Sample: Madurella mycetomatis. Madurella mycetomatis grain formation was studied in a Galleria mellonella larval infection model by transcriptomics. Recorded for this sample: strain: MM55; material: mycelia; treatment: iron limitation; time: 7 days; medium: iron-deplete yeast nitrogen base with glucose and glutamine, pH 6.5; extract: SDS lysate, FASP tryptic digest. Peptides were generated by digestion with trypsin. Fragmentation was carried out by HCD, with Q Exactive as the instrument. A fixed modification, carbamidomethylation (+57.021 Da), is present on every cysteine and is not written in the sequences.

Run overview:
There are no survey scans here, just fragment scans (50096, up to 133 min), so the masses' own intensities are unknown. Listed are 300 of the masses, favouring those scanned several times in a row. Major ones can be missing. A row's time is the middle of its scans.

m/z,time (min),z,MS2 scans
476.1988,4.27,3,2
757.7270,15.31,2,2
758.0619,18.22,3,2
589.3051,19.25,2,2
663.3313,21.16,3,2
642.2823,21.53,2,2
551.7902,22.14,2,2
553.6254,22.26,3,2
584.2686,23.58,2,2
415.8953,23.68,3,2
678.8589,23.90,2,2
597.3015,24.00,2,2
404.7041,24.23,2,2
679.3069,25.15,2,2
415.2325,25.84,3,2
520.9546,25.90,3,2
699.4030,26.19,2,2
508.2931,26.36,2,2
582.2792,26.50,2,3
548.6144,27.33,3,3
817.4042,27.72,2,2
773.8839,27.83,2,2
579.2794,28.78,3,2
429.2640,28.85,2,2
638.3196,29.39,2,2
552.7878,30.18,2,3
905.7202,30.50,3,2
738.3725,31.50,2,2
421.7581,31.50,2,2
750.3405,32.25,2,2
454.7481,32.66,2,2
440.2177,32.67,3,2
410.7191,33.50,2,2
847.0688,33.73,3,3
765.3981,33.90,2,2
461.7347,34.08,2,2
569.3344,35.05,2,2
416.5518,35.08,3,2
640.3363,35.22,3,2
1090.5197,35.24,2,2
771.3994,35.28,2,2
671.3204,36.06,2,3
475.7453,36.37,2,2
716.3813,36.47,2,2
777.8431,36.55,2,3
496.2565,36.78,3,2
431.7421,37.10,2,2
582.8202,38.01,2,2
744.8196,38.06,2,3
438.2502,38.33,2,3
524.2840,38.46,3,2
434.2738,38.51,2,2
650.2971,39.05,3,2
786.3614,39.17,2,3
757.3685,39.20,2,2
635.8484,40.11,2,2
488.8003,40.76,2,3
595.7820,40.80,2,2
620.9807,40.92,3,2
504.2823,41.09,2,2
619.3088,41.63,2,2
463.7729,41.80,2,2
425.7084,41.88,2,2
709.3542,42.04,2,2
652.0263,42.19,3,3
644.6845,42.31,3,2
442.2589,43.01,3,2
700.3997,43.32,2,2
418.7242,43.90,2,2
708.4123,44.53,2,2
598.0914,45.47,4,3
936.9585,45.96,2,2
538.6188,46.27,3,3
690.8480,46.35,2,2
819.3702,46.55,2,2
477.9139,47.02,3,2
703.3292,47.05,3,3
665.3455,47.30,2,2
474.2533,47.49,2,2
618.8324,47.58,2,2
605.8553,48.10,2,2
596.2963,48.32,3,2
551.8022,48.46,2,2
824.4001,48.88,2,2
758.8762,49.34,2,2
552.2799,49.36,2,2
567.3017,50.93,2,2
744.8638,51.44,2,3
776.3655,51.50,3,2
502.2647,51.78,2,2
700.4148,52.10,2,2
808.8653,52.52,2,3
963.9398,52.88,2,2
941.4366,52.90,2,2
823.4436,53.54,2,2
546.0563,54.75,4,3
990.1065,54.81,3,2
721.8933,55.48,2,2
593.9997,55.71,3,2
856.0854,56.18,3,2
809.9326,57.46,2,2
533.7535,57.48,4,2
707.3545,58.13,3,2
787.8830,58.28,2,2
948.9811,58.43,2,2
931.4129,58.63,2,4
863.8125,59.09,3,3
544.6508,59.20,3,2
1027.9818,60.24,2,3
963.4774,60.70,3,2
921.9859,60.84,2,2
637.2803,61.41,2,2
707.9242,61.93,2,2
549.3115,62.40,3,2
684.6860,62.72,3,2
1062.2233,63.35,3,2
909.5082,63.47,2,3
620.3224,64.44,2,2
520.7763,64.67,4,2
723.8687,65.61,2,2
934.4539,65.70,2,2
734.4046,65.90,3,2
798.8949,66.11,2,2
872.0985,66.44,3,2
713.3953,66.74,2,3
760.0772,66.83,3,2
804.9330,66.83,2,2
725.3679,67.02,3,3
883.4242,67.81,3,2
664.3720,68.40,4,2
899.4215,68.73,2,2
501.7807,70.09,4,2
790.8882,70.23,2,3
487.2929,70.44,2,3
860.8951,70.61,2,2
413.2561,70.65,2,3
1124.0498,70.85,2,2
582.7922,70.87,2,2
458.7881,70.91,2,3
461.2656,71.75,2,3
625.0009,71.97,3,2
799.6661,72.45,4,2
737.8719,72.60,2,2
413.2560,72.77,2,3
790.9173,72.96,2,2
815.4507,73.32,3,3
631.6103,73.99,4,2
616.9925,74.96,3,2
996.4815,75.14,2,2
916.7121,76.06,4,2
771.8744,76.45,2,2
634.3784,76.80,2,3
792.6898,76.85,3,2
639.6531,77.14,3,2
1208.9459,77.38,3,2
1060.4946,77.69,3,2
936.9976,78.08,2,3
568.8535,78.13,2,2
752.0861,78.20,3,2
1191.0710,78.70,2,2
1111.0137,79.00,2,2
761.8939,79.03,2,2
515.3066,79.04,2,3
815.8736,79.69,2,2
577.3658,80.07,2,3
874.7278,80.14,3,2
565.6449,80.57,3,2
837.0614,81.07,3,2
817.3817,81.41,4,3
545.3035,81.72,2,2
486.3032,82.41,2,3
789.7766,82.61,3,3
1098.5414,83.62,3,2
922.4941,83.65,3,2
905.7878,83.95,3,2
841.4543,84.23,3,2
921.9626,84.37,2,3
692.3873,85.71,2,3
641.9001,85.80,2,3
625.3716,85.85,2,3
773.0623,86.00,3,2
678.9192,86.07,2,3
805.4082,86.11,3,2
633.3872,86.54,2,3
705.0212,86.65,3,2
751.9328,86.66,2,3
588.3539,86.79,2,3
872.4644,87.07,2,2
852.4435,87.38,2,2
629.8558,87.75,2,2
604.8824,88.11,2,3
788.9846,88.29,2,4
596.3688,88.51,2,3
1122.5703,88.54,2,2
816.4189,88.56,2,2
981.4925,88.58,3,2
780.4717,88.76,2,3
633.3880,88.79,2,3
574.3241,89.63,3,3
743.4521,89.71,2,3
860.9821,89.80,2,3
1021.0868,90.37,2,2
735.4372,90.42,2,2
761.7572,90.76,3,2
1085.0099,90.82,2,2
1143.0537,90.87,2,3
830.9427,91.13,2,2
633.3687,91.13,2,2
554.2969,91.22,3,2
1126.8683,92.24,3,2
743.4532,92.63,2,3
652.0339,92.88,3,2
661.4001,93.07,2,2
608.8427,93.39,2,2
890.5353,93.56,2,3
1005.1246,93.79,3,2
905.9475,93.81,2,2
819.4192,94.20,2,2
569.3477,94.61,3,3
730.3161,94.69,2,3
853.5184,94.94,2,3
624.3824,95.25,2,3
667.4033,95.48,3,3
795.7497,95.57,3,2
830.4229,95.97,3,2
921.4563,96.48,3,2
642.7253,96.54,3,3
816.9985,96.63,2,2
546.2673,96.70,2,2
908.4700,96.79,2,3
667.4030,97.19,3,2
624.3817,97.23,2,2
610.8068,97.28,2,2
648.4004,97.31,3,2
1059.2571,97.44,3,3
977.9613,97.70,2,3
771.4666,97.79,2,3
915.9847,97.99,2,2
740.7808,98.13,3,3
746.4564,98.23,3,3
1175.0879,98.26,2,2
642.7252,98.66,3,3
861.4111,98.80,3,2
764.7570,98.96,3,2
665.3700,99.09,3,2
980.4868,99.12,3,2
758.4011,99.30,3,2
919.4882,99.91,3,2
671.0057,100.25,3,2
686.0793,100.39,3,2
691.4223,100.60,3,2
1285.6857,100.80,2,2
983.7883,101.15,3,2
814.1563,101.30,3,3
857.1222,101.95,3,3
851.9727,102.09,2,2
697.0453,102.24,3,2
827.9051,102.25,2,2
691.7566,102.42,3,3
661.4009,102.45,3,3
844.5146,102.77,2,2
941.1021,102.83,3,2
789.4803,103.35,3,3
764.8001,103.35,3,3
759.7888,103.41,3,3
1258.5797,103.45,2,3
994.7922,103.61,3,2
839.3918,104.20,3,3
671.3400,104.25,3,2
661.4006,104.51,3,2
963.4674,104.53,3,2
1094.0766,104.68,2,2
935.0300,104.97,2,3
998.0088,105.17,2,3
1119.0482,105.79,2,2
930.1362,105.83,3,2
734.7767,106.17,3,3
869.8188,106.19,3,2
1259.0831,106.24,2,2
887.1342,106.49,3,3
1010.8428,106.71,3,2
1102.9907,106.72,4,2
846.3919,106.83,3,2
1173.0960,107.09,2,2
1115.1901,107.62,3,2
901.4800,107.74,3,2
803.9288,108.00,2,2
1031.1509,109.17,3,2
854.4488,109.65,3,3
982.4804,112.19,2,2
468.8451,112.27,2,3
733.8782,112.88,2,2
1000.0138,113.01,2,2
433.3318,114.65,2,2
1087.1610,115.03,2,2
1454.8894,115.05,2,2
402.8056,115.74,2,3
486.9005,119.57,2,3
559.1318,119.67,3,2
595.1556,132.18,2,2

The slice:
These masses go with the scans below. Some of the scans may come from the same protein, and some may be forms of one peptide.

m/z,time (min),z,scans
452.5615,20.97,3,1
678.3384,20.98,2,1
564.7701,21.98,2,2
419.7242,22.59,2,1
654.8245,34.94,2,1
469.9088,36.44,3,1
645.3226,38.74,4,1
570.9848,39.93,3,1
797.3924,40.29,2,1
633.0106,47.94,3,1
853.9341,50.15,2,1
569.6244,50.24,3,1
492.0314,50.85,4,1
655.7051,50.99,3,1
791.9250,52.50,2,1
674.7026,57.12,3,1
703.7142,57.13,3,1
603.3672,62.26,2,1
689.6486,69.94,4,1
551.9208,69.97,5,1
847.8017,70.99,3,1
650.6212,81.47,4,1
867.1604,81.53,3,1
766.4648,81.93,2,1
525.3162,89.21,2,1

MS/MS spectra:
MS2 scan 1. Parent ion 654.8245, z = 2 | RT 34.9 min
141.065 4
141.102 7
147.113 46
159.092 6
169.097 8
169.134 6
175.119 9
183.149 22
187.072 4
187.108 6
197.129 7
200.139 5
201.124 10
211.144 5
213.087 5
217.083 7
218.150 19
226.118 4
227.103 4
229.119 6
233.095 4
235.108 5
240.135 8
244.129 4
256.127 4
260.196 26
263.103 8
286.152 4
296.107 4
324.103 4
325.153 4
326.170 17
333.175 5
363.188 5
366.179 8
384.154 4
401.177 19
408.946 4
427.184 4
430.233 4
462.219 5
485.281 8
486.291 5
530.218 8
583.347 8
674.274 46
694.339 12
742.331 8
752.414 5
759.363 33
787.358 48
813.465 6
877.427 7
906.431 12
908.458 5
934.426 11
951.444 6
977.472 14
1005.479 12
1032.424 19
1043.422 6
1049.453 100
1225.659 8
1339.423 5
Peptide candidates:
* REDESGIFDIK | 99%
Annotation:
y1+: 147.113
internal-DI-CO: 201.124
internal-ES: 217.083
internal-DI: 229.119
internal-FD-CO: 235.108
y2+: 260.196
internal-FD: 263.103
b2+: 286.152
b3-NH3+: 384.154
b3+: 401.177
b4+: 530.218
b6+: 674.274
a7+: 759.363
b7+: 787.358
a8+: 906.431
b8+: 934.426
y9-H2O+: 1005.479
b9-NH3+: 1032.424
b9+: 1049.453

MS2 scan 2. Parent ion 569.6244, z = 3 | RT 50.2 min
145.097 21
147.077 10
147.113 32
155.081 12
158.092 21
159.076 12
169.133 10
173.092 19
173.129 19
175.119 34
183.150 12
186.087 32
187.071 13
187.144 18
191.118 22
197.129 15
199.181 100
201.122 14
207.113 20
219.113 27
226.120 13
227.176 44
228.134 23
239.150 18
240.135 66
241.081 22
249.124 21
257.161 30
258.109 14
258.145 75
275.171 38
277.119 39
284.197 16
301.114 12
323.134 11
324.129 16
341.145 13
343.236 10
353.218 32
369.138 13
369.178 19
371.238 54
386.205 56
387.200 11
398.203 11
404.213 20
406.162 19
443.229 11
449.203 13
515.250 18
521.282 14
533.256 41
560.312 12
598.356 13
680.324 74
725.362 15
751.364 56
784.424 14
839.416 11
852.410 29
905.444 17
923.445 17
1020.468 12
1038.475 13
Peptide candidates:
* ILGSINADATAFEEQK | 99%
Annotation:
internal-AT-CO: 145.097
y1+: 147.113
internal-AT-H2O: 155.081
internal-NA-CO: 158.092
internal-AD-CO: 159.076
internal-AT: 173.092
internal-SI-CO: 173.129
internal-NA: 186.087
internal-AD: 187.071
internal-AF-CO: 191.118
a2+: 199.181
internal-SI: 201.122
internal-AF: 219.113
b2+: 227.176
internal-IN: 228.134
internal-FE-CO: 249.124
y2-H2O+: 257.161
internal-EQ: 258.109
y2-NH3+: 258.145
y2+: 275.171
internal-FE: 277.119
b3+: 284.197
internal-NAD: 301.114
b4-H2O+: 353.218
y3-H2O+: 386.205
y3+: 404.213
internal-FEE: 406.162
internal-TAFE: 449.203
y4-H2O+: 515.250
y4+: 533.256
b6+: 598.356
y5+: 680.324
y6+: 751.364
b8+: 784.424
y7+: 852.410
y8-H2O+: 905.444
y8+: 923.445
y9-H2O+: 1020.468
y9+: 1038.475

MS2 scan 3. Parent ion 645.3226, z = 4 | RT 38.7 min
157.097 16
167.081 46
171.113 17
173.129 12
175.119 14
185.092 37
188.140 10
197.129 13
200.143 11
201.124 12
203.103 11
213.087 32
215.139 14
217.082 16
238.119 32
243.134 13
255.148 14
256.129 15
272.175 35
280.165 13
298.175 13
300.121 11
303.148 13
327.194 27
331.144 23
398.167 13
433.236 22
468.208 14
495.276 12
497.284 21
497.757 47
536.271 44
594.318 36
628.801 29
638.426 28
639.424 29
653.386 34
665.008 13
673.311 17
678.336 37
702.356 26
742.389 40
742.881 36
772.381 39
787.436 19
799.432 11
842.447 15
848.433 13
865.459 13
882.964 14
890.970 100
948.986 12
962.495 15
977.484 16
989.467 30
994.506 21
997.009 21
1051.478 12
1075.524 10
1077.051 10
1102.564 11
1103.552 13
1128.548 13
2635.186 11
Peptide candidates:
* LGCPSAPDPSIKVFDEPDRPQPR | 99%
Annotation:
internal-PS-CO: 157.097
internal-PS-H2O: 167.081
b2+: 171.113
internal-SI-CO: 173.129
y1+: 175.119
internal-PS: 185.092
internal-SI: 201.124
internal-PD: 213.087
internal-PSA-H2O: 238.119
y2-NH3+: 255.148
internal-PSA: 256.129
y2+: 272.175
internal-PSI-H2O: 280.165
internal-PSI: 298.175
internal-DPS: 300.121
a3+: 303.148
y5++: 327.194
b3+: 331.144
y7++: 433.236
internal-PSAPD: 468.208
y4+: 497.284
y8++: 497.757
y15+++: 594.318
y10++: 628.801
y5+: 653.386
y17+++: 665.008
y11++: 678.336
y12++: 742.389
y14++: 842.447
y7-NH3+: 848.433
y7+: 865.459
y15++: 890.970
y8-NH3+: 977.484
y8+: 994.506
y17++: 997.009

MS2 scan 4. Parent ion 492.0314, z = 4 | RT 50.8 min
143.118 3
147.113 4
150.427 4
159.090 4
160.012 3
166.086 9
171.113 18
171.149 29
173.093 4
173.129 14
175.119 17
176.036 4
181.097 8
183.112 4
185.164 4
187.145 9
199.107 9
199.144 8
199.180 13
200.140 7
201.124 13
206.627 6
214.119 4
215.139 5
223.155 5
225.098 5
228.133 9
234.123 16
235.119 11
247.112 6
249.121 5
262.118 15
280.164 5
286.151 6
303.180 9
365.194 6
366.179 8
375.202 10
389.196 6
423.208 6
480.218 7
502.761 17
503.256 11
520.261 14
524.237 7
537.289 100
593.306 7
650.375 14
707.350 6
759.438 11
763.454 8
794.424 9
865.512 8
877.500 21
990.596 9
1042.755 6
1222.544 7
Peptide candidates:
* VVPTVNLDHLNLIPHQR | 99%
Annotation:
internal-PT-CO: 171.113
a2+: 171.149
internal-TV-CO: 173.129
y1+: 175.119
internal-PT-H2O: 181.097
internal-TV-H2O: 183.112
internal-PT: 199.107
b2+: 199.144
internal-NL-CO: 200.140
internal-TV: 201.124
internal-VN: 214.119
internal-NL: 228.133
internal-PH: 235.119
y2-NH3+: 286.151
y2+: 303.180
internal-HLN: 365.194
internal-LDH: 366.179
y3-NH3+: 423.208
internal-NLDH: 480.218
y4-NH3+: 520.261
y4+: 537.289
y5+: 650.375
y6+: 763.454
y7+: 877.500

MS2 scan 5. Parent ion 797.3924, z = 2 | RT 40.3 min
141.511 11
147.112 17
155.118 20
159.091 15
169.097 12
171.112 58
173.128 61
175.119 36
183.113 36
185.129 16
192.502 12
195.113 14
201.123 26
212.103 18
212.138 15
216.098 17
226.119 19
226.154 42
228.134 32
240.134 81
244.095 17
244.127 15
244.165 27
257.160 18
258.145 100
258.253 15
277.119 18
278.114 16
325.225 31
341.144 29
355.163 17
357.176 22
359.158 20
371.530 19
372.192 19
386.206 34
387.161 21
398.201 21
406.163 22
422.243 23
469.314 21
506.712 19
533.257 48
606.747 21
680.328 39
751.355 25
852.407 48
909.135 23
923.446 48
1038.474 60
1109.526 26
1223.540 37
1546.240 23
Relative to scan 2, the neutral mass is about 113.08 Da lighter. Shared peaks include scan 2's y1+, y4+, y5+, y6+, y7+, y8+ and y9+. Moved by the same mass: that scan's b3+ to 171.112 (b2+ here).
Peptide candidates:
* LGSINADATAFEEQK | 99%
Annotation:
y1+: 147.112
b2+: 171.112
internal-SI-CO: 173.128
internal-SI-H2O: 183.113
internal-SI: 201.123
internal-ATA-H2O: 226.119
internal-IN: 228.134
b3-H2O+: 240.134
internal-ATA: 244.127
y2-H2O+: 257.160
b3+: 258.145
internal-FE: 277.119
internal-ADAT: 359.158
y3-H2O+: 386.206
internal-FEE: 406.163
y4+: 533.257
y5+: 680.328
y6+: 751.355
y7+: 852.407
y8+: 923.446
y9+: 1038.474
y11+: 1223.540

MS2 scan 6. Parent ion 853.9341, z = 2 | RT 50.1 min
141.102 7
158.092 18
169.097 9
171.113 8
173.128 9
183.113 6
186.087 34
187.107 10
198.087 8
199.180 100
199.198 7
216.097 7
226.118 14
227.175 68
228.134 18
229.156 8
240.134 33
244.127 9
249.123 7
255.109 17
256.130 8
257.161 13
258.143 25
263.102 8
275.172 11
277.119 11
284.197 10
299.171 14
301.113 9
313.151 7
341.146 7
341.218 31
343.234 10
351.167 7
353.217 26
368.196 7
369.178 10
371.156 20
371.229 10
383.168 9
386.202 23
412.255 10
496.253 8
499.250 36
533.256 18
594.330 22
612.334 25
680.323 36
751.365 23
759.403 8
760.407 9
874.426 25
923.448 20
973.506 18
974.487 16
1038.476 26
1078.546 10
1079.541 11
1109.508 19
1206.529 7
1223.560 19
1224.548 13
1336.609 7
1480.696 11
Same neutral mass as scan 2, at another charge and at about the same time. The peaks in common include that scan's b2+, b3+, y2+, y4+, y5+, y6+, y8+ and y9+.
Peptide candidates:
* ILGSINADATAFEEQK | 99%
Annotation:
internal-NA-CO: 158.092
internal-LG: 171.113
internal-NA: 186.087
a2+: 199.180
internal-ATA-H2O: 226.118
b2+: 227.175
internal-IN: 228.134
internal-ATA: 244.127
internal-FE-CO: 249.123
y2-H2O+: 257.161
y2-NH3+: 258.143
y2+: 275.172
internal-FE: 277.119
b3+: 284.197
internal-INA: 299.171
internal-NAD: 301.113
a4+: 343.234
b4-H2O+: 353.217
b4+: 371.229
y3-H2O+: 386.202
y4+: 533.256
y5+: 680.323
y6+: 751.365
y8+: 923.448
y9+: 1038.476
y10+: 1109.508
y11-NH3+: 1206.529
y11+: 1223.560
y14+: 1480.696

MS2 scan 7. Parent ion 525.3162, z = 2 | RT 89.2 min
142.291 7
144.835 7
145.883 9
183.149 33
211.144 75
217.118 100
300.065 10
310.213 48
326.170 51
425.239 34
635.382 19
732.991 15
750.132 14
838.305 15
Peptide candidates:
* DPLVPLVVPT | 85%
* another sequence or form | 15%
Annotation:
internal-PL-CO: 183.149
internal-PL: 211.144
y2+: 217.118
internal-PLV: 310.213
b3+: 326.170
b4+: 425.239
b6+: 635.382

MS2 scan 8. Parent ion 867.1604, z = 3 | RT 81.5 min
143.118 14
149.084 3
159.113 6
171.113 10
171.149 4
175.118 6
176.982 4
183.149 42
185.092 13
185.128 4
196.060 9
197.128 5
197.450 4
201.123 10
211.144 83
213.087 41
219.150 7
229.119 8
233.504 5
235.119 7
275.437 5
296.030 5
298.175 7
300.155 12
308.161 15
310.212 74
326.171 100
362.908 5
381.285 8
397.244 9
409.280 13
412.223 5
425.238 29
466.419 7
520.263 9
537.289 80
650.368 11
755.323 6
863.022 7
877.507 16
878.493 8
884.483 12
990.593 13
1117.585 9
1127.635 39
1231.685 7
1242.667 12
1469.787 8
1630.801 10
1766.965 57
Compared with scan 4, this peptide measures about 634.36 Da heavier. Recurring here: scan 4's y1+, y4+, y5+ and y7+.
Peptide candidates:
* DPLVPLVVPTVNLDHLNLIPHQR | 99%
Annotation:
y1+: 175.118
internal-PL-CO: 183.149
a2+: 185.092
internal-VP: 197.128
internal-TV: 201.123
internal-PL: 211.144
b2+: 213.087
internal-LD: 229.119
internal-PH: 235.119
a3+: 298.175
b3-H2O+: 308.161
internal-PLV: 310.212
b3+: 326.171
a4+: 397.244
internal-VPLV: 409.280
b4+: 425.238
y4-NH3+: 520.263
y4+: 537.289
y5+: 650.368
y7+: 877.507
y8+: 990.593
y9+: 1127.635
y10+: 1242.667
y12+: 1469.787
y15+: 1766.965

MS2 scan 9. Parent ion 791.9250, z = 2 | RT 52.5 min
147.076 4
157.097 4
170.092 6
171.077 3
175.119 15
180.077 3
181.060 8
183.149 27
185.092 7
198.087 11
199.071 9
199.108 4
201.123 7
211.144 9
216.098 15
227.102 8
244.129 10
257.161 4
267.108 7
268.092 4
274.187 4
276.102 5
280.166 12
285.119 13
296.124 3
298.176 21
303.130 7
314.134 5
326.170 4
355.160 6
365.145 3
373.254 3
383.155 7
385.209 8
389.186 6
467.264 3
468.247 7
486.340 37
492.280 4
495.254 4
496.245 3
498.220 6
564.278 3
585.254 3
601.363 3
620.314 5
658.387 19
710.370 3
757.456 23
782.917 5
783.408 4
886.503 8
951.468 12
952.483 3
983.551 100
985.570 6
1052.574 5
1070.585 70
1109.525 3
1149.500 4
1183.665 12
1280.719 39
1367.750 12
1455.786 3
Peptide candidates:
* QSSPISPEVGDLVVR | 99%
Annotation:
internal-VG: 157.097
y1+: 175.119
internal-PI-CO: 183.149
internal-SP: 185.092
b2-H2O+: 198.087
b2-NH3+: 199.071
internal-PE-CO: 199.108
internal-IS: 201.123
internal-PI: 211.144
b2+: 216.098
internal-PE: 227.102
y2-NH3+: 257.161
y2+: 274.187
internal-SPI-H2O: 280.166
b3-H2O+: 285.119
internal-SPE-H2O: 296.124
internal-SPI: 298.176
b3+: 303.130
internal-SPE: 314.134
internal-PEV: 326.170
y3+: 373.254
b4-NH3+: 383.155
internal-SSPI: 385.209
y4+: 486.340
y9++: 492.280
b5-H2O+: 495.254
b5-NH3+: 496.245
internal-PEVGD: 498.220
y5+: 601.363
y6+: 658.387
y7+: 757.456
prec-H2O++: 782.917
prec-NH3++: 783.408
y8+: 886.503
y9+: 983.551
y10-H2O+: 1052.574
y10+: 1070.585
y11+: 1183.665
y12+: 1280.719
y13+: 1367.750

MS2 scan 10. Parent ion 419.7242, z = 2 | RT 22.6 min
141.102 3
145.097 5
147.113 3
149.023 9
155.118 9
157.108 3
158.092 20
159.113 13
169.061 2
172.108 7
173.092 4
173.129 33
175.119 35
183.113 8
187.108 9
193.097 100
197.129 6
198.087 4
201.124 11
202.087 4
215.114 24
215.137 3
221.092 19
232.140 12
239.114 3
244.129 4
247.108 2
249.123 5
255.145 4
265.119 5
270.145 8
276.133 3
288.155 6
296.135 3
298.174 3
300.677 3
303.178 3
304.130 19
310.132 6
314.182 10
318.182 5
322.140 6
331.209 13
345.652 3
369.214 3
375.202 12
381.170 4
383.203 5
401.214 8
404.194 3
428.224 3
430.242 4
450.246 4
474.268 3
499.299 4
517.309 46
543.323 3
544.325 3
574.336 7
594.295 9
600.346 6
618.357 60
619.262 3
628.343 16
Peptide candidates:
* GYTVSVGR | 98%
Annotation:
y1-H2O+: 157.108
y1-NH3+: 158.092
internal-VS-CO: 159.113
internal-TV-CO: 173.129
y1+: 175.119
internal-TV-H2O: 183.113
internal-VS: 187.108
a2+: 193.097
internal-TV: 201.124
y2-NH3+: 215.114
b2+: 221.092
y2+: 232.140
internal-SVG: 244.129
internal-YT-H2O: 247.108
internal-YT: 265.119
internal-TVS-H2O: 270.145
internal-TVS: 288.155
y6-H2O++: 300.677
b3-H2O+: 304.130
y3-NH3+: 314.182
b3+: 322.140
y3+: 331.209
y4-NH3+: 401.214
y5-H2O+: 499.299
y5+: 517.309
y6-H2O+: 600.346
y6+: 618.357

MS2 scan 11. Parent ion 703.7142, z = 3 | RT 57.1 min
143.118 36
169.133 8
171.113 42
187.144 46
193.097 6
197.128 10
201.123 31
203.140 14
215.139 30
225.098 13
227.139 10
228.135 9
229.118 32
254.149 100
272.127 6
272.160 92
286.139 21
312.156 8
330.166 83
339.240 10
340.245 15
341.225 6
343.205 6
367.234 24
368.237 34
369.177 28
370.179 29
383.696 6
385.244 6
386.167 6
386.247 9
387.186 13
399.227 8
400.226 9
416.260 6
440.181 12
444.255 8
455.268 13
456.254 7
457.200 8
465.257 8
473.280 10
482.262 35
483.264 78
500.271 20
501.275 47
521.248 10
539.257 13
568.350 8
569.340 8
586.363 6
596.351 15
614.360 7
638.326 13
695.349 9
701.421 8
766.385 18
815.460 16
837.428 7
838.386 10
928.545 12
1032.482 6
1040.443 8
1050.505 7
Peptide candidates:
* SHNTVVGAAGSSILNAEAAVLK | 90%
Annotation:
b2+: 225.098
b8++: 383.696
y8-H2O++: 399.227
b5-H2O+: 521.248
b5+: 539.257
b6+: 638.326
b7+: 695.349
y7+: 701.421
b8+: 766.385
y8+: 815.460
b9+: 837.428
y9+: 928.545
b12-H2O+: 1050.505

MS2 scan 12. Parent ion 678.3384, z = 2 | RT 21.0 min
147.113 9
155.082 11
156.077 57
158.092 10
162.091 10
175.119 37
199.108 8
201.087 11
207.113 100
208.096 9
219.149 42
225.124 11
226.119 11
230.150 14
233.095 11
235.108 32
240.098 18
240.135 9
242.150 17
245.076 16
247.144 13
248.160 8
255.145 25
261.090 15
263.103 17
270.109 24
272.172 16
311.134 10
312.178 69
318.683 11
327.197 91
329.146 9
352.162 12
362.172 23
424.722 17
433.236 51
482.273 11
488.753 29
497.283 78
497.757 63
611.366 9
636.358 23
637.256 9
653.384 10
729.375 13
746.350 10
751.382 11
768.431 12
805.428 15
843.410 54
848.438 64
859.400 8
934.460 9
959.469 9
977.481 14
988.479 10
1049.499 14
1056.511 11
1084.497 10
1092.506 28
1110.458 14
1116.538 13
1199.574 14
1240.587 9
Relative to scan 3, the neutral mass is about 1222.60 Da lighter. The peaks in common include scan 3's y1+, y2+, y4+, y5+, y5++, y7++ and y8++.
Peptide candidates:
* VFDEPDRPQPR | 99%
Annotation:
y1-NH3+: 158.092
y1+: 175.119
a2+: 219.149
internal-PQ: 226.119
internal-FD-CO: 235.108
internal-DE: 245.076
b2+: 247.144
y2-NH3+: 255.145
internal-FD: 263.103
y2+: 272.172
y5-NH3++: 318.683
y5++: 327.197
b3+: 362.172
y7-NH3++: 424.722
y7++: 433.236
y8-H2O++: 488.753
y4+: 497.283
y8++: 497.757
y5-NH3+: 636.358
y5+: 653.384
y6-NH3+: 751.382
y7-NH3+: 848.438
b7+: 859.400
y8-NH3+: 977.481
a9+: 1056.511
b9+: 1084.497
y9-NH3+: 1092.506

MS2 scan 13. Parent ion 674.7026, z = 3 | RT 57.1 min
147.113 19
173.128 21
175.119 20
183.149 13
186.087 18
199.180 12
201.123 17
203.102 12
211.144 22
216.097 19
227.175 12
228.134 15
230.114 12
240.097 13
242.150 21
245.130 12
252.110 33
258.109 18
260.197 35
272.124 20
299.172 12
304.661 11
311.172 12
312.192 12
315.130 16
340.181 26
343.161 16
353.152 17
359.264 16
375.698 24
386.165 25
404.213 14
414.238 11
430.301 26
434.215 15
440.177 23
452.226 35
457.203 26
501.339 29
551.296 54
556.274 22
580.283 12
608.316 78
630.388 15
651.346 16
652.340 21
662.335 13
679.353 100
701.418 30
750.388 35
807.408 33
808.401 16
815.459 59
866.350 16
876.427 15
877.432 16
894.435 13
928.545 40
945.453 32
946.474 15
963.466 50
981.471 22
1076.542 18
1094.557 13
Compared with scan 11, the neutral mass is about 87.03 Da lighter. The peaks in common include scan 11's y7+, y8+ and y9+. Moved by the same mass, divided by the ion's charge: scan 11's b5+ to 452.226 (b4+ here), b6+ to 551.296 (b5+ here), b7+ to 608.316 (b6+ here), b8+ to 679.353 (b7+ here), b8++ to 340.181 (b7++ here).
Peptide candidates:
* HNTVVGAAGSSILNAEAAVLK | 99%
Annotation:
y1+: 147.113
internal-TV-CO: 173.128
internal-NA: 186.087
internal-IL-CO: 199.180
internal-TV: 201.123
internal-NT: 216.097
internal-IL: 227.175
internal-LN: 228.134
internal-AAV: 242.150
b2+: 252.110
y2+: 260.197
internal-AEA: 272.124
internal-LNA: 299.172
b6++: 304.661
internal-NAE: 315.130
b7++: 340.181
internal-AEAA: 343.161
b3+: 353.152
y3+: 359.264
b8++: 375.698
internal-NAEA: 386.165
b9++: 404.213
internal-NTVV: 414.238
y4+: 430.301
b4-H2O+: 434.215
b4+: 452.226
y5+: 501.339
b5+: 551.296
b6+: 608.316
y6+: 630.388
b14-H2O++: 652.340
b7-NH3+: 662.335
b7+: 679.353
y7+: 701.418
b8+: 750.388
b9+: 807.408
y8+: 815.459
b10-H2O+: 876.427
b10-H2O+ isotope: 877.432
b10+: 894.435
y9+: 928.545
b11-H2O+: 963.466
b11+: 981.471
b12-H2O+: 1076.542
b12+: 1094.557

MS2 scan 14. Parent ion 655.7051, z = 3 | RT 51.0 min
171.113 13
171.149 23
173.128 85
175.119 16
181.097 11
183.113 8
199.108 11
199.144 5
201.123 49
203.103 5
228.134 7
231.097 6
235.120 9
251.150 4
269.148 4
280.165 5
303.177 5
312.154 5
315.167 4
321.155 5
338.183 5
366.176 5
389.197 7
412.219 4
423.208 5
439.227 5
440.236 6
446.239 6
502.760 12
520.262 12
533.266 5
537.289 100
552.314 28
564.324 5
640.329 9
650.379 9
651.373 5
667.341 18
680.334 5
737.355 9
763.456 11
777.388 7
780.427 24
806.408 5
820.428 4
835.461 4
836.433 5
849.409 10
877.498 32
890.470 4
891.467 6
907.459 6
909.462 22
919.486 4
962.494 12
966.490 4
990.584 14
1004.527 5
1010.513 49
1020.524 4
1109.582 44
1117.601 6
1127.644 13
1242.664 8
The same neutral mass as scan 4, at another charge and at about the same time. Recurring here: that scan's b2+, y1+, y2+, y4+, y5+, y6+ and y7+.
Peptide candidates:
* VVPTVNLDHLNLIPHQR | 99%
Annotation:
a2+: 171.149
y1+: 175.119
b2+: 199.144
y4++: 269.148
y2+: 303.177
internal-TVN: 315.167
internal-LDH: 366.176
internal-PTVN: 412.219
y3-NH3+: 423.208
y3+: 440.236
y4-NH3+: 520.262
y4+: 537.289
y9++: 564.324
internal-PTVNLD: 640.329
y5+: 650.379
y6+: 763.456
y14++: 835.461
y7+: 877.498
y8+: 990.584
y9+: 1127.644
y10+: 1242.664

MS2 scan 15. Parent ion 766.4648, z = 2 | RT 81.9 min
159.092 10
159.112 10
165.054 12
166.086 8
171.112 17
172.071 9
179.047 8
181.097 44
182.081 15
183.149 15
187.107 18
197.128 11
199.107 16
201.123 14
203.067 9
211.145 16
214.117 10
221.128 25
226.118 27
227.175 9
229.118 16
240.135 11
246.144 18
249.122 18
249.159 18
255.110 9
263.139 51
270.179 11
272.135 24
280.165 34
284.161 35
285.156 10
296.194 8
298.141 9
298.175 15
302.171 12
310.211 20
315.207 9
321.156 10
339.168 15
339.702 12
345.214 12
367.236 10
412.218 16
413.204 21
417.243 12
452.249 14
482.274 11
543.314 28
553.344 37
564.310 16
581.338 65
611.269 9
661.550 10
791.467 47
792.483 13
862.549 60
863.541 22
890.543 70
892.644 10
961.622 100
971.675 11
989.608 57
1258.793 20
Peptide candidates:
* RDPLVPLVVPTVNL | 99%
Annotation:
y2-NH3+: 229.118
y2+: 246.144
b2-NH3+: 255.110
b2+: 272.135
internal-VPT-H2O: 280.165
internal-VVP: 296.194
internal-VPT: 298.175
internal-PLV: 310.211
y3+: 345.214
internal-PTVN: 412.218
b4+: 482.274
y5+: 543.314
a5+: 553.344
b5-NH3+: 564.310
b5+: 581.338
b7+: 791.467
a8+: 862.549
b8+: 890.543
a9+: 961.622
b9+: 989.608

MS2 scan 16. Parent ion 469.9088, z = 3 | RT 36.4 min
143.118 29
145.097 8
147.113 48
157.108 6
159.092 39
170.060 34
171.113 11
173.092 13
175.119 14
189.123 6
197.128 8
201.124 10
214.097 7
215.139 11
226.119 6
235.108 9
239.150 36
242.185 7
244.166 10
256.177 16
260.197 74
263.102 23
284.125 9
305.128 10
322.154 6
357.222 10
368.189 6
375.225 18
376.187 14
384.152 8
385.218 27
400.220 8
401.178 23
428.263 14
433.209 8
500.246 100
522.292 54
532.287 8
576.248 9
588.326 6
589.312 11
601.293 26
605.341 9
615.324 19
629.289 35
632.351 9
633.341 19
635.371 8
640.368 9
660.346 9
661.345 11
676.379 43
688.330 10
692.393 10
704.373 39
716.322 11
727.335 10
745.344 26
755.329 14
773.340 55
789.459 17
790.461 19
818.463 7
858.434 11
Compared with scan 1, this peptide measures about 99.07 Da heavier. Recurring here: that scan's y1+ and y2+. Shifted by that mass: scan 1's b2+ to 385.218 (b3+ here), b3+ to 500.246 (b4+ here), b4+ to 629.289 (b5+ here), b6+ to 773.340 (b7+ here).
Peptide candidates:
* VREDESGIFDIK | 99%
Annotation:
internal-GI-CO: 143.118
y1+: 147.113
internal-GI: 171.113
internal-FD-CO: 235.108
b2-NH3+: 239.150
y2-H2O+: 242.185
b2+: 256.177
y2+: 260.197
internal-FD: 263.102
a3+: 357.222
b3-NH3+: 368.189
y3+: 375.225
internal-IFD: 376.187
b3+: 385.218
internal-RED: 401.178
internal-GIFD: 433.209
b4+: 500.246
y4+: 522.292
a5+: 601.293
b5+: 629.289
y5+: 635.371
a6+: 688.330
y6+: 692.393
b6+: 716.322
a7+: 745.344
b7-H2O+: 755.329
b7+: 773.340

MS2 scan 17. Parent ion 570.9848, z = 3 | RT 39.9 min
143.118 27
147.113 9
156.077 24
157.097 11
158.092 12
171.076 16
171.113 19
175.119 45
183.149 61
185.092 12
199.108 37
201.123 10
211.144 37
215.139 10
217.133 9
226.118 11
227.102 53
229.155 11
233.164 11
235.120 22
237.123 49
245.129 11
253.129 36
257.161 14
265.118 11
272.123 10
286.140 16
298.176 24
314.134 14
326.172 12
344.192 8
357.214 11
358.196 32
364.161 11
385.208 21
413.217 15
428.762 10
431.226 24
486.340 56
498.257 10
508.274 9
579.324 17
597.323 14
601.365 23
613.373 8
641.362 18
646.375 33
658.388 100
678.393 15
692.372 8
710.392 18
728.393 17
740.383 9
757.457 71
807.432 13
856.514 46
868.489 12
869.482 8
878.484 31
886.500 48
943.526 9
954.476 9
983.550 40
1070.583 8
Compared with scan 9, this peptide measures about 128.10 Da heavier. Shared peaks include that scan's y1+, y4+, y5+, y6+, y7+, y8+, y9+ and y10+. Moved by the same mass: that scan's b2+ to 344.192 (b3+ here), b3+ to 431.226 (b4+ here).
Peptide candidates:
* KQSSPISPEVGDLVVR | 99%
Annotation:
y1-NH3+: 158.092
y1+: 175.119
b2+: 257.161
internal-SSP: 272.123
internal-EVG: 286.140
internal-SPI: 298.176
internal-SPE: 314.134
internal-PEV: 326.172
b3+: 344.192
internal-SSPI: 385.208
b4-H2O+: 413.217
b4+: 431.226
y4+: 486.340
y5+: 601.365
b6+: 641.362
y6+: 658.388
b7-H2O+: 710.392
b7+: 728.393
y7+: 757.457
b8-H2O+: 807.432
y8-H2O+: 868.489
y8-NH3+: 869.482
y8+: 886.500
y9+: 983.550
y10+: 1070.583

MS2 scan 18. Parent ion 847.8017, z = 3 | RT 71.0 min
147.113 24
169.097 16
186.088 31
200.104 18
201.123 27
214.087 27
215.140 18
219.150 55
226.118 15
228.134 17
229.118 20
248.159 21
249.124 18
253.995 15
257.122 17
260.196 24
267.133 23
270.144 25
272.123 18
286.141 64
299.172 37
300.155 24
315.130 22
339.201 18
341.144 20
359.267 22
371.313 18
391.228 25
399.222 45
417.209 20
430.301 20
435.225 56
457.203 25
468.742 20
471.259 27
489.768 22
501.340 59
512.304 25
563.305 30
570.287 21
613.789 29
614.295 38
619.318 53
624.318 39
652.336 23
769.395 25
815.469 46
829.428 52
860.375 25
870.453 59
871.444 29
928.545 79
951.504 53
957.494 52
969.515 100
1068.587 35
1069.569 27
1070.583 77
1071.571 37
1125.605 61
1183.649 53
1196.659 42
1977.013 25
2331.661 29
Peptide candidates:
* FVALSHNTVVGAAGSSILNAEAAVLK picked at isotope +2 | 99%
Annotation:
y1+: 147.113
internal-GAA: 200.104
a2+: 219.150
internal-VGA: 228.134
y2+: 260.196
internal-AEA: 272.123
internal-LNA: 299.172
internal-NAE: 315.130
y3+: 359.267
y8-H2O++: 399.222
y4+: 430.301
y5+: 501.340
y10-H2O++: 512.304
b11++: 563.305
b7+: 769.395
y8+: 815.469
b8+: 870.453
y9+: 928.545
b9-H2O+: 951.504
b9+: 969.515
b10+: 1068.587
b11+: 1125.605
b12+: 1196.659

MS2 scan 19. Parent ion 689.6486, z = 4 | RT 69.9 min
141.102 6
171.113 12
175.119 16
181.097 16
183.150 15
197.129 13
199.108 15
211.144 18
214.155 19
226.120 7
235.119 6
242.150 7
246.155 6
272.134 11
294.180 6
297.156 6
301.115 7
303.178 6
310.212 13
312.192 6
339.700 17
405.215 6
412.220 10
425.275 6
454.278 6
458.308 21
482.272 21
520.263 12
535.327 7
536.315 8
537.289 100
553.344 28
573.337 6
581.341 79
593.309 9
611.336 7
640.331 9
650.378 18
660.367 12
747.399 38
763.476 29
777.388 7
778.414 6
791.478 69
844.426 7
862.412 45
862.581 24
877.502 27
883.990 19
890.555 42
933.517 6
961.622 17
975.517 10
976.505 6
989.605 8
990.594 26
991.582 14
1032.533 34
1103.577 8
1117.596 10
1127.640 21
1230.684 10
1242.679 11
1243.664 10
Relative to scan 8, this peptide measures about 156.11 Da heavier. The peaks in common include scan 8's y1+, y4+, y5+, y7+, y8+, y9+ and y10+. Shifted by that mass: scan 8's b3+ to 482.272 (b4+ here), b4+ to 581.341 (b5+ here).
Peptide candidates:
* RDPLVPLVVPTVNLDHLNLIPHQR | 99%
Annotation:
internal-PT-CO: 171.113
y1+: 175.119
internal-PT-H2O: 181.097
internal-PL-CO: 183.150
internal-VP: 197.129
internal-PT: 199.108
internal-PL: 211.144
internal-PH: 235.119
b2+: 272.134
y2+: 303.178
internal-PLV: 310.212
b6++: 339.700
internal-PTVN: 412.220
a4+: 454.278
b4+: 482.272
y4-NH3+: 520.263
b10-NH3++: 535.327
y4+: 537.289
a5+: 553.344
b5+: 581.341
internal-PTVNLD: 640.331
y5+: 650.378
b7+: 791.478
y7+: 877.502
y15++: 883.990
b8+: 890.555
y16++: 933.517
a9+: 961.622
b9+: 989.605
y8+: 990.594
y9+: 1127.640
y10+: 1242.679

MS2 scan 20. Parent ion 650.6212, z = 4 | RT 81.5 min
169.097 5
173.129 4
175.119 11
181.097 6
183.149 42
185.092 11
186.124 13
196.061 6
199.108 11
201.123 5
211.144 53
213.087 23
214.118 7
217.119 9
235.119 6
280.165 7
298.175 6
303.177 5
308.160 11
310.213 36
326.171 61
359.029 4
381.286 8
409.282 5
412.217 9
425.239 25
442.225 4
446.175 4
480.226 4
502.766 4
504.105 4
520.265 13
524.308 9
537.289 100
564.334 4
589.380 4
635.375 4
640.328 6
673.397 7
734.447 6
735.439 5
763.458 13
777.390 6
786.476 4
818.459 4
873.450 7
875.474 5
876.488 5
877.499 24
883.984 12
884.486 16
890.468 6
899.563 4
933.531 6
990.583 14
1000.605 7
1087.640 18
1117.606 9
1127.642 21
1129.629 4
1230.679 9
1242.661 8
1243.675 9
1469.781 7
The same neutral mass as scan 8, in a different charge state and at about the same time. Shared peaks include scan 8's b4+, y1+, y4+, y7+, y8+, y9+, y10+ and y12+.
Peptide candidates:
* DPLVPLVVPTVNLDHLNLIPHQR | 99%
Annotation:
internal-TV-CO: 173.129
y1+: 175.119
internal-PT-H2O: 181.097
internal-PL-CO: 183.149
a2+: 185.092
internal-VN-CO: 186.124
internal-PT: 199.108
internal-TV: 201.123
internal-PL: 211.144
b2+: 213.087
internal-VN: 214.118
internal-PH: 235.119
a3+: 298.175
y2+: 303.177
b3-H2O+: 308.160
internal-PLV: 310.213
b3+: 326.171
internal-VPLV: 409.282
internal-PTVN: 412.217
b4+: 425.239
y4-NH3+: 520.265
y4+: 537.289
b6+: 635.375
internal-PTVNLD: 640.328
b7+: 734.447
y6+: 763.458
y15-NH3++: 875.474
y7+: 877.499
y15++: 883.984
y15++ isotope: 884.486
y8+: 990.583
y9+: 1127.642
y10+: 1242.661
y12+: 1469.781

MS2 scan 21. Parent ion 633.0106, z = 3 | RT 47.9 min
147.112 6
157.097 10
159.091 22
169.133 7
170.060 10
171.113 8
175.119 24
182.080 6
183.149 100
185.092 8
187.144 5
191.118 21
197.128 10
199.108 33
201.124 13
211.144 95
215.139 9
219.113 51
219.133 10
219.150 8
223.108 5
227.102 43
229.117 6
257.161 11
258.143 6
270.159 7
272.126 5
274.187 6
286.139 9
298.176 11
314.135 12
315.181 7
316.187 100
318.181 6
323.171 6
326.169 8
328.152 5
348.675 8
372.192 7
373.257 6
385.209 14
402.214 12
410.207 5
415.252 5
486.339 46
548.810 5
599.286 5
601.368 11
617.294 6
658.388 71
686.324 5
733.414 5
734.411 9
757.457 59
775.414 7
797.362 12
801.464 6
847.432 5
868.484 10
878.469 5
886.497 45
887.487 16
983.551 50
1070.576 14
Against scan 17, the neutral mass is about 186.08 Da heavier. Recurring here: scan 17's y1+, y4+, y5+, y6+, y7+, y8+, y9+ and y10+.
Peptide candidates:
* WKQSSPISPEVGDLVVR | 99%
Annotation:
imm W: 159.091
y1+: 175.119
y2-NH3+: 257.161
internal-SSP: 272.126
y2+: 274.187
internal-EVG: 286.139
internal-SPI: 298.176
internal-SPE: 314.135
b2+: 315.181
internal-PEV: 326.169
b6-H2O++: 348.675
y3+: 373.257
internal-SSPI: 385.209
y4+: 486.339
y5+: 601.368
y6+: 658.388
y7+: 757.457
y8-H2O+: 868.484
y8+: 886.497
y9+: 983.551
y10+: 1070.576

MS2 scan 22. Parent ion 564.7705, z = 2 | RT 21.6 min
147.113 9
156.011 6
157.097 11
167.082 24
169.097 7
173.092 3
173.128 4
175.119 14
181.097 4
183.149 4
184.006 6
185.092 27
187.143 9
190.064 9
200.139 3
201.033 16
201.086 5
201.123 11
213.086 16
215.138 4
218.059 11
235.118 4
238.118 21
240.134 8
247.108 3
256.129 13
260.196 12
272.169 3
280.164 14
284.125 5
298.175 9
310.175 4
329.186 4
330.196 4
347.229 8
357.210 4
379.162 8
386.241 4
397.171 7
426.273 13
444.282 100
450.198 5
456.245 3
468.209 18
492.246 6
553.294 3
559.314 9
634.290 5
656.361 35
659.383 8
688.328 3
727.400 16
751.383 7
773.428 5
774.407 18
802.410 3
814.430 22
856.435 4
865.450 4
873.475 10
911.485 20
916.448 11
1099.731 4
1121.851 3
Peptide candidates:
* GCPSAPDPSIK | 99%
Annotation:
y1+: 147.113
internal-PS-CO: 157.097
internal-PS-H2O: 167.082
internal-AP: 169.097
internal-SI-CO: 173.128
internal-PS: 185.092
a2+: 190.064
internal-SI: 201.123
internal-PD: 213.086
b2+: 218.059
internal-PSA-H2O: 238.118
internal-PSA: 256.129
y2+: 260.196
internal-PSI-H2O: 280.164
internal-APD: 284.125
internal-PSI: 298.175
y3+: 347.229
internal-PDPS: 397.171
y4-H2O+: 426.273
y4+: 444.282
y9++: 456.245
internal-PSAPD: 468.209
y5+: 559.314
y6+: 656.361
y7+: 727.400
y8+: 814.430
y9+: 911.485

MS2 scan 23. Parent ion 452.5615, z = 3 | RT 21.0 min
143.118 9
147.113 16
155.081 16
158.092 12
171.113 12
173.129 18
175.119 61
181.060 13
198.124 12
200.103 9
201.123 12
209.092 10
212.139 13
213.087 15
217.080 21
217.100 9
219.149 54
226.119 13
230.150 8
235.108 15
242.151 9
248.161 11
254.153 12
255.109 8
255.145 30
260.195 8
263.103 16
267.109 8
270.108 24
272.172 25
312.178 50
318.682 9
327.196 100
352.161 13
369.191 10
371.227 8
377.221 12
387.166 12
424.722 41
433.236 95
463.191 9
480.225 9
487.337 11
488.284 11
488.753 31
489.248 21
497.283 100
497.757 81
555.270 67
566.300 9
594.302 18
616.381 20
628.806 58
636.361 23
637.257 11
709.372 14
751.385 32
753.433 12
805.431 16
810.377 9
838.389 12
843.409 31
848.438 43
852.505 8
Same neutral mass as scan 12, in a different charge state and at about the same time. The peaks in common include scan 12's y1+, y2+, y4+, y5++, y7++ and y8++.
Peptide candidates:
* VFDEPDRPQPR | 99%
Annotation:
y1-NH3+: 158.092
y1+: 175.119
internal-PQ-CO: 198.124
internal-PD: 213.087
a2+: 219.149
internal-PQ: 226.119
internal-FD-CO: 235.108
y2-NH3+: 255.145
internal-FD: 263.103
y2+: 272.172
y5-NH3++: 318.682
y5++: 327.196
internal-PDR: 369.191
y7-NH3++: 424.722
y7++: 433.236
y8-H2O++: 488.753
y8-NH3++: 489.248
y4+: 497.283
y8++: 497.757
y9++: 555.270
internal-PDRPQ: 594.302
y10++: 628.806
y5-NH3+: 636.361
y6-NH3+: 751.385
y7-NH3+: 848.438
Probably co-isolated: VATVQQAQEVHEAIRK [z=4] - y1+ 147.113, b2+ 171.113, b4+ 371.227, y4+ 487.337, y5+ 616.381, y6+ 753.433, y7+ 852.505

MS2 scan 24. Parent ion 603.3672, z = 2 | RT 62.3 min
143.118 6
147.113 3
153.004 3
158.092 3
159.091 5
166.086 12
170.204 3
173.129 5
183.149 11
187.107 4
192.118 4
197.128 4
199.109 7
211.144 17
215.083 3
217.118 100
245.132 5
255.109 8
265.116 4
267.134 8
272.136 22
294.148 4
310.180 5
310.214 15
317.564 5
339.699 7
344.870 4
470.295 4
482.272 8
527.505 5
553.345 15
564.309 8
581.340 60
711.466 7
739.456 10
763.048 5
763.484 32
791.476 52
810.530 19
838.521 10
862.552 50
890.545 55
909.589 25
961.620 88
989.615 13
Against scan 7, the neutral mass is about 156.10 Da heavier. Recurring here: that scan's y2+. Moved by the same mass: scan 7's b3+ to 482.272 (b4+ here), b4+ to 581.340 (b5+ here), b6+ to 791.476 (b7+ here).
Peptide candidates:
* RDPLVPLVVPT | 99%
Annotation:
internal-PL-CO: 183.149
internal-VP: 197.128
y2-H2O+: 199.109
internal-PL: 211.144
y2+: 217.118
b2-NH3+: 255.109
b2+: 272.136
internal-PLV: 310.214
b6++: 339.699
b4+: 482.272
a5+: 553.345
b5-NH3+: 564.309
b5+: 581.340
a7+: 763.484
b7+: 791.476
a8+: 862.552
b8+: 890.545
a9+: 961.620
b9+: 989.615

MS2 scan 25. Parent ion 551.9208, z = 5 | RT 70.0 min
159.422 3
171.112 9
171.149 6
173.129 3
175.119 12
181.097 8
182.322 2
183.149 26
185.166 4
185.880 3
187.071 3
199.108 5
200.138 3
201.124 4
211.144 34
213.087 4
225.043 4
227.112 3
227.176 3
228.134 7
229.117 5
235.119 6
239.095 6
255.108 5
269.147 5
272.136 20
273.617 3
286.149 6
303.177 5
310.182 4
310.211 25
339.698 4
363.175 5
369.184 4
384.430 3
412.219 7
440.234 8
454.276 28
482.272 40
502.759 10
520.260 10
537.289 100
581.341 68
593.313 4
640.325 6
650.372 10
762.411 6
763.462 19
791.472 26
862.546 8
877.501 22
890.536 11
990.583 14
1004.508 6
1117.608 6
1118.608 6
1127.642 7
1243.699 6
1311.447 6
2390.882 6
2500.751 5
The same neutral mass as scan 19, at another charge and at about the same time. The peaks in common include that scan's b8+, y1+, y2+, y4+, y5+, y7+, y8+ and y9+.
Peptide candidates:
* RDPLVPLVVPTVNLDHLNLIPHQR | 99%
Annotation:
internal-PT-CO: 171.112
internal-TV-CO: 173.129
y1+: 175.119
internal-PT-H2O: 181.097
internal-PL-CO: 183.149
internal-PT: 199.108
internal-NL-CO: 200.138
internal-TV: 201.124
internal-PL: 211.144
internal-DP: 213.087
internal-LI: 227.176
internal-NL: 228.134
internal-LD: 229.117
internal-PH: 235.119
b2-NH3+: 255.108
y4++: 269.147
b2+: 272.136
y2-NH3+: 286.149
y2+: 303.177
internal-PLV: 310.211
b6++: 339.698
internal-PHQ: 363.175
b3+: 369.184
internal-PTVN: 412.219
y3+: 440.234
a4+: 454.276
b4+: 482.272
y4-NH3+: 520.260
y4+: 537.289
b5+: 581.341
internal-PTVNLD: 640.325
y5+: 650.372
y6+: 763.462
b7+: 791.472
a8+: 862.546
y7+: 877.501
b8+: 890.536
y8+: 990.583
y9+: 1127.642

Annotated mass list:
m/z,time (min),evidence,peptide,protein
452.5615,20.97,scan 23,VFDEPDRPQPR,Aspartate-semialdehyde dehydrogenase (A0A175VYF7)
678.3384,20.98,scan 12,VFDEPDRPQPR,Aspartate-semialdehyde dehydrogenase (A0A175VYF7)
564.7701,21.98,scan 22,GCPSAPDPSIK,Aspartate-semialdehyde dehydrogenase (A0A175VYF7)
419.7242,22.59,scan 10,GYTVSVGR,Aspartate-semialdehyde dehydrogenase (A0A175VYF7)
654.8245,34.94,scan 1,REDESGIFDIK,Aspartate-semialdehyde dehydrogenase (A0A175VYF7)
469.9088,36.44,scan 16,VREDESGIFDIK,Aspartate-semialdehyde dehydrogenase (A0A175VYF7)
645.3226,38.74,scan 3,LGCPSAPDPSIKVFDEPDRPQPR,Aspartate-semialdehyde dehydrogenase (A0A175VYF7)
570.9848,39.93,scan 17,KQSSPISPEVGDLVVR,Aspartate-semialdehyde dehydrogenase (A0A175VYF7)
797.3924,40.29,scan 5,LGSINADATAFEEQK,Aspartate-semialdehyde dehydrogenase (A0A175VYF7)
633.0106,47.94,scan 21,WKQSSPISPEVGDLVVR,Aspartate-semialdehyde dehydrogenase (A0A175VYF7)
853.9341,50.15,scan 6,ILGSINADATAFEEQK,Aspartate-semialdehyde dehydrogenase (A0A175VYF7)
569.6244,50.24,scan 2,ILGSINADATAFEEQK,Aspartate-semialdehyde dehydrogenase (A0A175VYF7)
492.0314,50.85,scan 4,VVPTVNLDHLNLIPHQR,Aspartate-semialdehyde dehydrogenase (A0A175VYF7)
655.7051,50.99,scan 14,VVPTVNLDHLNLIPHQR,Aspartate-semialdehyde dehydrogenase (A0A175VYF7)
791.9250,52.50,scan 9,QSSPISPEVGDLVVR,Aspartate-semialdehyde dehydrogenase (A0A175VYF7)
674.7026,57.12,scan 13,HNTVVGAAGSSILNAEAAVLK,Aspartate-semialdehyde dehydrogenase (A0A175VYF7)
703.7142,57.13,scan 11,SHNTVVGAAGSSILNAEAAVLK,Aspartate-semialdehyde dehydrogenase (A0A175VYF7)
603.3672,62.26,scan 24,RDPLVPLVVPT,Aspartate-semialdehyde dehydrogenase (A0A175VYF7)
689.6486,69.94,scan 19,RDPLVPLVVPTVNLDHLNLIPHQR,Aspartate-semialdehyde dehydrogenase (A0A175VYF7)
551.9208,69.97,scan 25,RDPLVPLVVPTVNLDHLNLIPHQR,Aspartate-semialdehyde dehydrogenase (A0A175VYF7)
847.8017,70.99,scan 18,FVALSHNTVVGAAGSSILNAEAAVLK picked at isotope +2,Aspartate-semialdehyde dehydrogenase (A0A175VYF7)
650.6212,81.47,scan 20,DPLVPLVVPTVNLDHLNLIPHQR,Aspartate-semialdehyde dehydrogenase (A0A175VYF7)
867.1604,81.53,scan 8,DPLVPLVVPTVNLDHLNLIPHQR,Aspartate-semialdehyde dehydrogenase (A0A175VYF7)
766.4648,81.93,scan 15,RDPLVPLVVPTVNL,Aspartate-semialdehyde dehydrogenase (A0A175VYF7)
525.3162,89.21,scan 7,DPLVPLVVPT,Aspartate-semialdehyde dehydrogenase (A0A175VYF7)

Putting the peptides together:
- Scans 1, 2, 3, 4, 5, 6, 7, 8, 9, 10, 11, 12, 13, 14, 15, 16, 17, 18, 19, 20, 21, 22, 23, 24 and 25: 20 peptides of Aspartate-semialdehyde dehydrogenase (MMYC01_207305, A0A175VYF7). These scans cover residues 1-17, 62-85, 166-181, 231-253 and 261-306 of its 309 residues.